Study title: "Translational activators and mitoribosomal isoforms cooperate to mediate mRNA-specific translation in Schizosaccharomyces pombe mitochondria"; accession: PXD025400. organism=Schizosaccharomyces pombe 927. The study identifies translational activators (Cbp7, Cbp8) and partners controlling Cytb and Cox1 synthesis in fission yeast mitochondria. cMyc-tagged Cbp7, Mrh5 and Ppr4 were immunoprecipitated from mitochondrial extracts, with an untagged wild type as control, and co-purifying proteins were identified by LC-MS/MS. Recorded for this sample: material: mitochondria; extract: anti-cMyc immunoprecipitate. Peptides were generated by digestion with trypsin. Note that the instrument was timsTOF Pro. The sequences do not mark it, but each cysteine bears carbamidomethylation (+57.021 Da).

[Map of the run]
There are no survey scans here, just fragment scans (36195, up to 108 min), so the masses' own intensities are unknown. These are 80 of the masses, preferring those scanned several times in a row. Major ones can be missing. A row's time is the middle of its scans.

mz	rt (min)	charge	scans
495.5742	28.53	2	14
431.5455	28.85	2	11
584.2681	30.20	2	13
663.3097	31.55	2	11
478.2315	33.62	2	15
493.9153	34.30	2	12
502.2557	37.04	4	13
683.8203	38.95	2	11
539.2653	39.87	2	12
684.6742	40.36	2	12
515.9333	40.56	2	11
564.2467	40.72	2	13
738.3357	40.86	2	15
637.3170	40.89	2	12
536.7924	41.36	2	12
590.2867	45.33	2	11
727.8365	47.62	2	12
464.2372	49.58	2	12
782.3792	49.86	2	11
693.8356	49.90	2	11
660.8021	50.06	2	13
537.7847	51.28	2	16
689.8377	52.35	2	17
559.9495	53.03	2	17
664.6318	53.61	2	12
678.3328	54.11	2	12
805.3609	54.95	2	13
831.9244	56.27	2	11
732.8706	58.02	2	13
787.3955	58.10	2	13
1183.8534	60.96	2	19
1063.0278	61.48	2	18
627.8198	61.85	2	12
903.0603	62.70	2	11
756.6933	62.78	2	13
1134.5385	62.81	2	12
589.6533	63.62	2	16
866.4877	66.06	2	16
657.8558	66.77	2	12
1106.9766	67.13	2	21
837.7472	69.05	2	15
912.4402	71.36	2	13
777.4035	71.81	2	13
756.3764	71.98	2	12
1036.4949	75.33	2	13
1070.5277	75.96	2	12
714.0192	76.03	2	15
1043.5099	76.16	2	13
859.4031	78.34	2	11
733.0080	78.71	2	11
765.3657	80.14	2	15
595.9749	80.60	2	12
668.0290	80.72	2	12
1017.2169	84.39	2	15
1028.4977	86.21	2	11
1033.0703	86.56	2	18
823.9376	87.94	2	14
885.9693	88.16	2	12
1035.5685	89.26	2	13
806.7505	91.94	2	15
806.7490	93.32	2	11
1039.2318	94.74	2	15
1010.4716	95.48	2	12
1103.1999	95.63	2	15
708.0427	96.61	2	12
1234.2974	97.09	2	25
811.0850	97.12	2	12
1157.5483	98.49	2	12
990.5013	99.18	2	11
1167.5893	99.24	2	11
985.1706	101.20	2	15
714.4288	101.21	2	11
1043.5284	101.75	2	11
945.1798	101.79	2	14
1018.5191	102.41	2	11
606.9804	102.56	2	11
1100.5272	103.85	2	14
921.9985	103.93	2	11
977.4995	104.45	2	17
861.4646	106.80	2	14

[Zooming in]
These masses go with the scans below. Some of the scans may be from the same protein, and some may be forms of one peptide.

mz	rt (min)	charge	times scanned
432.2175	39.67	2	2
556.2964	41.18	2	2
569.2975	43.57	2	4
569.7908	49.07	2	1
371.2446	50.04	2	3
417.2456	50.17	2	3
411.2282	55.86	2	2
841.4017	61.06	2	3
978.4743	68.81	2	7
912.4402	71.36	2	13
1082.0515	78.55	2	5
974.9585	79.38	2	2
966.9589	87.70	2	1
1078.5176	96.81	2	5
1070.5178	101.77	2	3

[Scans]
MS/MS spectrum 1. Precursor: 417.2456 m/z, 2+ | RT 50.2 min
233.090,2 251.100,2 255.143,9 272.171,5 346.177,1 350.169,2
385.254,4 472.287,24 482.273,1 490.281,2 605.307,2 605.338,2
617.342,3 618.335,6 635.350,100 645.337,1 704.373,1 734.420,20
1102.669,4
Ions assigned: 233.090 YS-H2O internal; 251.100 YS internal; 255.143 y2-NH3; 272.171 y2; 350.169 VYS internal; 385.254 y3; 472.287 y4; 617.342 y5-H2O; 635.350 y5; 734.420 y6
Candidate peptides:
1. VVYSLPR [very high]
Source protein: Dolichyl-diphosphooligosaccharide--protein glycosyltransferase subunit 1 (ost1, Q10176)

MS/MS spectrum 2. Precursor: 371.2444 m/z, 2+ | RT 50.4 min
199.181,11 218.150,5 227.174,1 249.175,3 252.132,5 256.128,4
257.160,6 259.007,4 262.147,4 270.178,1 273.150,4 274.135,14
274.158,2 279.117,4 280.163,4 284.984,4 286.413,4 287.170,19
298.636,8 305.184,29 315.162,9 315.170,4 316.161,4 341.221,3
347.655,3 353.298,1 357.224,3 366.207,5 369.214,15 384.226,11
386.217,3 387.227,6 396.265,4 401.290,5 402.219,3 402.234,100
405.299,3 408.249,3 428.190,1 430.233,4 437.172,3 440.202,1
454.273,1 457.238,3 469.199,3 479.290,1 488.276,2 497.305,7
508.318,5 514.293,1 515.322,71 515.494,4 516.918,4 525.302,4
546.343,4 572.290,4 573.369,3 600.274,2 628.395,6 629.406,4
Ions assigned: 199.181 a2; 218.150 y2; 227.174 b2; 256.128 PSA internal; 287.170 y3-H2O; 305.184 y3; 369.214 LPSA internal; 384.226 y4-H2O; 402.234 y4; 497.305 y5-H2O; 515.322 y5; 628.395 y6
Candidate peptides:
1. LILPSAK [very high]
Source protein: Dolichyl-diphosphooligosaccharide--protein glycosyltransferase subunit 1 (ost1, Q10176)

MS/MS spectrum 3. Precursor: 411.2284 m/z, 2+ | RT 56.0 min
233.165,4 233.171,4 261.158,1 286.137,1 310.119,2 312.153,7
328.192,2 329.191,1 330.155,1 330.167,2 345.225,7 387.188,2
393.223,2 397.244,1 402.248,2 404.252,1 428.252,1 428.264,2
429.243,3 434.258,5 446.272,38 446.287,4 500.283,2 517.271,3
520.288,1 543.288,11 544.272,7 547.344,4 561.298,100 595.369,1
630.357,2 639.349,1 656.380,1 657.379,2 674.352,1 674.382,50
Ions assigned: 233.165 a2; 261.158 b2; 312.153 LDT-H2O internal; 330.167 LDT internal; 345.225 y3; 387.188 DTLG internal; 428.264 y4-H2O; 429.243 y4-NH3; 446.272 y4; 543.288 y5-H2O; 544.272 y5-NH3; 561.298 y5; 674.382 y6
Candidate peptides:
1. FLDTLGR [very high]
Source protein: Dolichyl-diphosphooligosaccharide--protein glycosyltransferase subunit 1 (ost1, Q10176)

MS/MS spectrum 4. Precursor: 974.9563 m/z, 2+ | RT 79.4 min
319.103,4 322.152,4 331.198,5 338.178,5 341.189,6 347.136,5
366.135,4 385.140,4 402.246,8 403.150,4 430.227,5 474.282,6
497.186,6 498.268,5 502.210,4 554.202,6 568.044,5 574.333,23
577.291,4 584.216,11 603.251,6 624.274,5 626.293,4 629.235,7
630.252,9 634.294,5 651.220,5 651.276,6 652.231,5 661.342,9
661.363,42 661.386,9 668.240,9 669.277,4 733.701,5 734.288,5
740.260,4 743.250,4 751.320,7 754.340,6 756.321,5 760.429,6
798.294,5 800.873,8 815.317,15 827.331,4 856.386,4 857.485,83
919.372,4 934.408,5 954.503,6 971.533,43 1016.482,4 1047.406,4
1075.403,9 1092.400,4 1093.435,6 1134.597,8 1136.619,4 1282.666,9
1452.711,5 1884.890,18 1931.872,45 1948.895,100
Ions assigned: 322.152 a2; 402.246 y3; 497.186 b3; 554.202 b4; 574.333 y5; 651.220 b5-NH3; 661.363 y6; 668.240 b5; 751.320 b6-CH4SO; 760.429 y7; 798.294 b6-NH3; 815.317 b6; 857.485 y8; 954.503 y9-NH3; 971.533 y9; 1075.403 b8-NH3; 1134.597 y10; 1452.711 y13; 1948.895 prec
Candidate peptides:
1. WYM[Oxidation]GNFYNPVSTAINR [very high]
Source protein: Dolichyl-diphosphooligosaccharide--protein glycosyltransferase subunit 1 (ost1, Q10176)

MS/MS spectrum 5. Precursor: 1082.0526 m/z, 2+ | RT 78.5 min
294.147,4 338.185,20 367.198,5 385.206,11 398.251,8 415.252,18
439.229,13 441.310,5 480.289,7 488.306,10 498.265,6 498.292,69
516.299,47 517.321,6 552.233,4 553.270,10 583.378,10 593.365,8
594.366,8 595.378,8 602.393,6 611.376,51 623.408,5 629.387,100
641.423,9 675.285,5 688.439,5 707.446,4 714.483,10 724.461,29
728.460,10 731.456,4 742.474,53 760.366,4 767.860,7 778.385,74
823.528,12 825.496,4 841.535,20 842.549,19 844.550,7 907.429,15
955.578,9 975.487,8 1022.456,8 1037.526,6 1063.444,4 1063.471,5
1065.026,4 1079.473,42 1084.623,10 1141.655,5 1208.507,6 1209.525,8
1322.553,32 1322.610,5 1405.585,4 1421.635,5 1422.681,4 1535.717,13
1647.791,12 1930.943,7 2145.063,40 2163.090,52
Ions assigned: 338.185 y2; 385.206 b4-H2O; 415.252 LTSL internal; 439.229 y3; 488.306 a5; 498.292 b5-H2O; 516.299 b5; 553.270 y4; 611.376 b6-H2O; 629.387 b6; 724.461 b7-H2O; 742.474 b7; 760.366 y6-H2O; 767.860 y13 2+; 778.385 y6; 823.528 b8-H2O; 841.535 b8; 907.429 y7; 955.578 b9; 1022.456 y8; 1079.473 y9; 1084.623 b10; 1141.655 b11; 1208.507 y10; 1322.553 y11; 1421.635 y12; 1647.791 y14; 1930.943 y17-H2O; 2163.090 prec
Candidate peptides:
1. TLTSLIIVNEGDEPQNTYR [very high]
Source protein: Dolichyl-diphosphooligosaccharide--protein glycosyltransferase subunit 1 (ost1, Q10176)

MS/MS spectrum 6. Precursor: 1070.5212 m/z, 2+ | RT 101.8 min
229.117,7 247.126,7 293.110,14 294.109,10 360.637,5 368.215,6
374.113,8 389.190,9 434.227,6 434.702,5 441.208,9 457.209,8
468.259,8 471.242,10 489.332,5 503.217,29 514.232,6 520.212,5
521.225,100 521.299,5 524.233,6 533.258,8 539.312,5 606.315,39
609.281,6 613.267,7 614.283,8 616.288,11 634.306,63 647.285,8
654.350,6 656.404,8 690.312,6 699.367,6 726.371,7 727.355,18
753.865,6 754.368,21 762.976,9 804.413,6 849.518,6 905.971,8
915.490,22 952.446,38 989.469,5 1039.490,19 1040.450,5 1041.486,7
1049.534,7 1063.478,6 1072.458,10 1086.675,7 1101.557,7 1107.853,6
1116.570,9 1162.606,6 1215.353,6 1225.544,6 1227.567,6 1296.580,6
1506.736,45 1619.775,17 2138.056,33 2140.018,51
Ions assigned: 229.117 LD internal; 293.110 b2; 468.259 PLAW internal; 503.217 b4-H2O; 514.232 PGDMI internal; 521.225 b4; 606.315 a5; 616.288 b5-H2O; 634.306 b5; 753.865 y13 2+; 915.490 b8; 952.446 y8; 1039.490 y9; 1101.557 b9; 1225.544 y10; 1296.580 y11; 1506.736 y13; 2140.018 prec
Candidate peptides:
1. EYLDIPLAWSPGDMIYEK [high]
Source protein: Dolichyl-diphosphooligosaccharide--protein glycosyltransferase subunit 1 (ost1, Q10176)

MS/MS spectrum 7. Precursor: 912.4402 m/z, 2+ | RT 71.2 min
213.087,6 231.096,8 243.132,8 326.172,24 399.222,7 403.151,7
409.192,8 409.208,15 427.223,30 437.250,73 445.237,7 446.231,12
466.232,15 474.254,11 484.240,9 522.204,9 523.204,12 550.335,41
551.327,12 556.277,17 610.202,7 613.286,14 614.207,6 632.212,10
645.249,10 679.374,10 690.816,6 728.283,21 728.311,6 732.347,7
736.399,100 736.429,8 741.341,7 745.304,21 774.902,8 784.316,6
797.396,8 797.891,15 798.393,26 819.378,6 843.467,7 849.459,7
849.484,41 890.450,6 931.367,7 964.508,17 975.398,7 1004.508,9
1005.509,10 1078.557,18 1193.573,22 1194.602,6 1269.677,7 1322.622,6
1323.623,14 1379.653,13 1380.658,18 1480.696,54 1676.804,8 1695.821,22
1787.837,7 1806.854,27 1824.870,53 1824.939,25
Ions assigned: 213.087 b2-H2O; 231.096 b2; 243.132 EI internal; 326.172 b3-H2O; 427.223 b4-H2O; 437.250 y3; 445.237 b4; 474.254 y8-NH3 2+; 484.240 b5-H2O; 550.335 y4; 613.286 b6-H2O; 679.374 y5; 728.311 b7-H2O; 732.347 y13-NH3 2+; 736.399 y6; 797.396 y14 2+; 797.891 y14 2+ iso1; 798.393 y14 2+ iso2; 849.484 y7; 964.508 y8; 975.398 b9; 1078.557 y9; 1193.573 y10; 1322.622 y11; 1379.653 y12; 1380.658 y12 iso1; 1480.696 y13; 1676.804 y15-H2O
Candidate peptides:
1. ETITGEDNDLGEIYVR [very high]
Source protein: Dolichyl-diphosphooligosaccharide--protein glycosyltransferase subunit 1 (ost1, Q10176)

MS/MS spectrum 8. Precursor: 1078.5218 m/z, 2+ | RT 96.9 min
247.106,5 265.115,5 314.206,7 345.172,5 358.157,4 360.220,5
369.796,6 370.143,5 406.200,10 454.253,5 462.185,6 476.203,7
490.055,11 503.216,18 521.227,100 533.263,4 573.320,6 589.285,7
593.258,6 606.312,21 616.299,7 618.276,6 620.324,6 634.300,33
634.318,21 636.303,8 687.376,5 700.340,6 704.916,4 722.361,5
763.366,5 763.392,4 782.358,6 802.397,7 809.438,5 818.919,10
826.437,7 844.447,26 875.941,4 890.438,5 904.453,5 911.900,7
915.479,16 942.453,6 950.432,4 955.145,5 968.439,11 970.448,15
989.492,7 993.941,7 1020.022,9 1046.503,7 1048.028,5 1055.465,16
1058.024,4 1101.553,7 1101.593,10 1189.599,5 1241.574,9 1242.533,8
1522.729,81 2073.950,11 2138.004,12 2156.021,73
Relative to scan 6, the neutral mass is about 16.00 Da heavier. The peaks in common include that scan's b4, b5, b8 and b9. Shifted by that mass: scan 6's y8 to 968.439, y13 to 1522.729.
Ions assigned: 265.115 a2; 406.200 b3; 503.216 b4-H2O; 521.227 b4; 606.312 a5; 616.299 b5-H2O; 634.300 b5; 826.437 b7-H2O; 844.447 b7; 915.479 b8; 950.432 y8-H2O; 968.439 y8; 1055.465 y9; 1101.553 b9; 1241.574 y10; 1522.729 y13; 2156.021 prec
Candidate peptides:
1. EYLDIPLAWSPGDM[Oxidation]IYEK [high]
Source protein: Dolichyl-diphosphooligosaccharide--protein glycosyltransferase subunit 1 (ost1, Q10176)

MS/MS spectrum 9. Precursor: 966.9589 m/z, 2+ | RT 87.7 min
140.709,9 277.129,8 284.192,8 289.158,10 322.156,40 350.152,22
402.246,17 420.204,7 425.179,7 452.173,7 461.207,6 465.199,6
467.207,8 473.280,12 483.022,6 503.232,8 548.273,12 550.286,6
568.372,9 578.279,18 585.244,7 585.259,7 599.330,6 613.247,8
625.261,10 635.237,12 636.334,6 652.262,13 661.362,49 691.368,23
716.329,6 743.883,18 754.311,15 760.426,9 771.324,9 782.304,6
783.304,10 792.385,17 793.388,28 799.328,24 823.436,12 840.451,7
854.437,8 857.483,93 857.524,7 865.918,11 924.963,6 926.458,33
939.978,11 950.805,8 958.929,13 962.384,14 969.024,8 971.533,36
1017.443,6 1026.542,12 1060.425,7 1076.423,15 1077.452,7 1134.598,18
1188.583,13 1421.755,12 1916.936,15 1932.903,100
Relative to scan 4, this peptide measures about 15.99 Da lighter. Recurring here: that scan's y3, y6, y7, y8, y9 and y10. Shifted by that mass: scan 4's b6 to 799.328.
Ions assigned: 289.158 y2; 322.156 a2; 350.152 b2; 402.246 y3; 425.179 NFY internal; 473.280 y4; 635.237 b5-NH3; 652.262 b5; 661.362 y6; 760.426 y7; 771.324 a6; 782.304 b6-NH3; 792.385 y14 2+; 799.328 b6; 840.451 y8-NH3; 857.483 y8; 962.384 b7; 971.533 y9; 1076.423 b8; 1134.598 y10; 1932.903 prec
Candidate peptides:
1. WYMGNFYNPVSTAINR [very high]
Source protein: Dolichyl-diphosphooligosaccharide--protein glycosyltransferase subunit 1 (ost1, Q10176)

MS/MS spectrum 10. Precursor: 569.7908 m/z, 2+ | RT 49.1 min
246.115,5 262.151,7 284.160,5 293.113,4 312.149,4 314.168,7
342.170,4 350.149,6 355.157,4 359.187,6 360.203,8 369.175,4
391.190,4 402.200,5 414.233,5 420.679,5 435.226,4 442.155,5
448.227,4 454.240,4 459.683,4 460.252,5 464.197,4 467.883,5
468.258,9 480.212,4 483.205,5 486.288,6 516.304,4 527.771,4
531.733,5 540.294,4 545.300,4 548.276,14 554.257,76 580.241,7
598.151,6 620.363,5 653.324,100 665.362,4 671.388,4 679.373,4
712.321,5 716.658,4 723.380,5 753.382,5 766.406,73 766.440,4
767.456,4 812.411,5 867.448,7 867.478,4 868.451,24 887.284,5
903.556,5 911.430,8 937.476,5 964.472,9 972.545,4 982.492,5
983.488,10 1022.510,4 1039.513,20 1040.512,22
Ions assigned: 262.151 y2; 293.113 YE internal; 355.157 b4-H2O; 391.190 y3; 554.257 y4; 653.324 y5; 766.406 y6; 867.448 y7; 964.472 b9; 982.492 y8; 1039.513 y9; 1040.512 y9 iso1
Candidate peptides:
1. VGN[Deamidated]TLVYESR [high]
Source protein: Dolichyl-diphosphooligosaccharide--protein glycosyltransferase subunit 1 (ost1, Q10176)

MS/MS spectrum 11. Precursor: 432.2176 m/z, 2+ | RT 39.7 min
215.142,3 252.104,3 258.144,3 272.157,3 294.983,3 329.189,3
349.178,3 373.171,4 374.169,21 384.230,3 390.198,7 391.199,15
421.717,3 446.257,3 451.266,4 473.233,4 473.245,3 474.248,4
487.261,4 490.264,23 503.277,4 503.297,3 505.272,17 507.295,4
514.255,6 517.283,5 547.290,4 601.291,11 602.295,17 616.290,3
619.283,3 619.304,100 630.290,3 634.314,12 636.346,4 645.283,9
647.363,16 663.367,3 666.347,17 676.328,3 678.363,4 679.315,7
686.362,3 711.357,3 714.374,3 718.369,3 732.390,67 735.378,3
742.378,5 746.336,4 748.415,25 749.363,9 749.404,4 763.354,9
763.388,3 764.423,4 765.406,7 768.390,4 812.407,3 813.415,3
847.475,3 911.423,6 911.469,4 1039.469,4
Ions assigned: 374.169 b3; 391.199 y3; 473.233 y4-NH3; 473.245 b4; 490.264 y4; 601.291 y5-H2O; 619.304 y5; 714.374 y6-H2O; 732.390 y6
Candidate peptides:
1. MLEVSER [very high]
Source protein: Dolichyl-diphosphooligosaccharide--protein glycosyltransferase subunit 1 (ost1, Q10176)

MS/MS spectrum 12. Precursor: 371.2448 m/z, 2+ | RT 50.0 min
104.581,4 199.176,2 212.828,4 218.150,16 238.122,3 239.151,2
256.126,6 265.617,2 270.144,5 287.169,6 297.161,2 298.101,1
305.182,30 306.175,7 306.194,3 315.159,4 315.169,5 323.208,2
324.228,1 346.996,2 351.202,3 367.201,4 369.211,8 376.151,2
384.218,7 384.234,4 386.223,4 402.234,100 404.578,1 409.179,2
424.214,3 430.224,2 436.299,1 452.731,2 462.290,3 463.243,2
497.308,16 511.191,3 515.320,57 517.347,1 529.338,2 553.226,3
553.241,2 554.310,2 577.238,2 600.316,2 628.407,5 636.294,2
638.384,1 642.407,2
The same precursor as scan 2 and at about the same time. The peaks in common include scan 2's y2, y3, y4, y5 and y6.
Ions assigned: 218.150 y2; 287.169 y3-H2O; 305.182 y3; 306.194 y6-NH3 2+; 324.228 ILP internal; 369.211 LPSA internal; 384.218 y4-H2O; 402.234 y4; 497.308 y5-H2O; 515.320 y5; 628.407 y6
Candidate peptides:
1. LILPSAK [very high]
Source protein: Dolichyl-diphosphooligosaccharide--protein glycosyltransferase subunit 1 (ost1, Q10176)

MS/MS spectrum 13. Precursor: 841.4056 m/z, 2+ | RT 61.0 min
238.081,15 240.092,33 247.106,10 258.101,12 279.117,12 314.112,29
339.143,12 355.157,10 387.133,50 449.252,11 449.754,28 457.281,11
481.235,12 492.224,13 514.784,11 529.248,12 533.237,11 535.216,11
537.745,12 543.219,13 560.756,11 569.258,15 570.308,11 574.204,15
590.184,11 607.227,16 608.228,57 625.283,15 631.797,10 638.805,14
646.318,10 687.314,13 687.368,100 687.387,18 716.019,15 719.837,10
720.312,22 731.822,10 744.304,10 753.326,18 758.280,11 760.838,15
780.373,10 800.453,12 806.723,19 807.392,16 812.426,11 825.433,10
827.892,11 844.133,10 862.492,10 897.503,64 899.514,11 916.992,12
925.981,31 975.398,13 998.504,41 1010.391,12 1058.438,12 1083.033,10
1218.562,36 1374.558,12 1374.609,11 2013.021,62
Ions assigned: none
Candidate peptides: no reliable match

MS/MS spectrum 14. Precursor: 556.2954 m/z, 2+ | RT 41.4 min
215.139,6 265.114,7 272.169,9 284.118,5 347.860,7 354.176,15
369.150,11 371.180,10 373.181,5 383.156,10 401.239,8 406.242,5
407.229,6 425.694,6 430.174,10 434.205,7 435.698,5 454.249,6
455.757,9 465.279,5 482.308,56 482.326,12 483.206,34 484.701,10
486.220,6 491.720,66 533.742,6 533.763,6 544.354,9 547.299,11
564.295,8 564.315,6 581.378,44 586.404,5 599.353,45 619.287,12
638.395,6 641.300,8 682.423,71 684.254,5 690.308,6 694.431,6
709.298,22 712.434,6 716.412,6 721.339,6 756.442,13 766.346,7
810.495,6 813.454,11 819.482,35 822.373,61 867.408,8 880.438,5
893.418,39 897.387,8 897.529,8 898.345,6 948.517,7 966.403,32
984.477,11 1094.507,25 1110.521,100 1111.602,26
Ions assigned: 265.114 a2; 272.169 y2; 401.239 y7-H2O 2+; 430.174 b3; 465.279 y4-NH3; 482.308 y4; 547.299 prec-H2O 2+; 581.378 y5; 682.423 y6; 819.482 y7; 948.517 y8
Candidate peptides:
1. YEHTVPIPR [very high]
Source protein: Dolichyl-diphosphooligosaccharide--protein glycosyltransferase subunit 1 (ost1, Q10176)

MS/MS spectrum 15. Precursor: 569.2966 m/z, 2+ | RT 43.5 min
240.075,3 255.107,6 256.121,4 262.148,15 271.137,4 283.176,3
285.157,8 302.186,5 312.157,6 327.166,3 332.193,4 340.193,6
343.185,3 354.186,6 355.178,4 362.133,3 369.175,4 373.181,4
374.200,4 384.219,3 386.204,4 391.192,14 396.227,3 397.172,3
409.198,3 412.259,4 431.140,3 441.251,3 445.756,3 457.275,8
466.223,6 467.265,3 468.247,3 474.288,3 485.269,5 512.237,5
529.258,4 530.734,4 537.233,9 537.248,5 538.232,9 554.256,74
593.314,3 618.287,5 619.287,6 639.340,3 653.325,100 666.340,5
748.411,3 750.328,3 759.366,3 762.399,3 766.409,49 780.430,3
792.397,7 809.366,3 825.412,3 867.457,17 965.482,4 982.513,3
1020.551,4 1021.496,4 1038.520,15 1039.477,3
Relative to scan 10, this peptide measures about 0.99 Da lighter. Recurring here: scan 10's y2, y3, y4, y5, y6 and y7. Shifted by that mass: that scan's y9 to 1038.520.
Ions assigned: 262.148 y2; 271.137 b3; 327.166 y5 2+; 373.181 y3-H2O; 386.204 GNTL internal; 391.192 y3; 457.275 a5; 467.265 b5-H2O; 468.247 b5-NH3; 485.269 b5; 537.233 y4-NH3; 554.256 y4; 653.325 y5; 766.409 y6; 867.457 y7; 1021.496 y9-NH3; 1038.520 y9
Candidate peptides:
1. VGNTLVYESR [very high]
Source protein: Dolichyl-diphosphooligosaccharide--protein glycosyltransferase subunit 1 (ost1, Q10176)

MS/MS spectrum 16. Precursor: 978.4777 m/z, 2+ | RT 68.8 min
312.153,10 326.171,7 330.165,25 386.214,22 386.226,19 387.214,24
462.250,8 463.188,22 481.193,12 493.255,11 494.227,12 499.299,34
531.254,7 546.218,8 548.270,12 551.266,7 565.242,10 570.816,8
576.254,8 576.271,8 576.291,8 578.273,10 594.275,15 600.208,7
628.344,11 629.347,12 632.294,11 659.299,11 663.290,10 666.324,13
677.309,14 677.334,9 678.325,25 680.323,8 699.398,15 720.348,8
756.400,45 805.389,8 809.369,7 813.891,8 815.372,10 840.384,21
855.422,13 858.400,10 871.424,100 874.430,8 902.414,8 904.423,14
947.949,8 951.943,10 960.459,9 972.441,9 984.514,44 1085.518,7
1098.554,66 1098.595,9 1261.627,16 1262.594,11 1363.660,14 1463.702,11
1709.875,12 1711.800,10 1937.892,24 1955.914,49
Ions assigned: 312.153 b3-H2O; 330.165 b3; 386.214 y3; 481.193 DTYT internal; 499.299 y4; 576.271 b5-H2O; 594.275 b5; 628.344 y5; 677.309 b6-H2O; 756.400 y7; 805.389 y14-NH3 2+; 813.891 y14 2+; 840.384 b7-H2O; 855.422 y15-H2O 2+; 858.400 b7; 871.424 y8; 972.441 b8; 984.514 y9; 1085.518 b9; 1098.554 y10; 1261.627 y11; 1463.702 y13
Candidate peptides:
1. IDTYTTYNIDGAELPNR [very high]
Source protein: Dolichyl-diphosphooligosaccharide--protein glycosyltransferase subunit 1 (ost1, Q10176)

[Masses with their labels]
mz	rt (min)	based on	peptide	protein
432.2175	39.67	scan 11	MLEVSER	ost1
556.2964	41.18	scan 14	YEHTVPIPR	ost1
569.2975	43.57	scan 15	VGNTLVYESR	ost1
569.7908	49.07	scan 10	VGN[Deamidated]TLVYESR	ost1
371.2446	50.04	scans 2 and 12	LILPSAK	ost1
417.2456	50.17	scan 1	VVYSLPR	ost1
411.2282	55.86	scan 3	FLDTLGR	ost1
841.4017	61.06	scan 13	unknown	-
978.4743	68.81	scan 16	IDTYTTYNIDGAELPNR	ost1
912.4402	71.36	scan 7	ETITGEDNDLGEIYVR	ost1
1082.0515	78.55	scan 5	TLTSLIIVNEGDEPQNTYR	ost1
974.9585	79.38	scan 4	WYM[Oxidation]GNFYNPVSTAINR	ost1
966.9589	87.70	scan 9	WYMGNFYNPVSTAINR	ost1
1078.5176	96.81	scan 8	EYLDIPLAWSPGDM[Oxidation]IYEK	ost1
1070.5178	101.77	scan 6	EYLDIPLAWSPGDMIYEK	ost1

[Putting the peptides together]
- Scans 1, 2, 3, 4, 5, 6, 7, 8, 9, 10, 11, 12, 14, 15 and 16: 11 peptides of Dolichyl-diphosphooligosaccharide--protein glycosyltransferase subunit 1 (ost1, Q10176). These scans cover residues 40-58, 156-214, 230-236, 255-277, 340-357 and 390-396 of its 450 residues.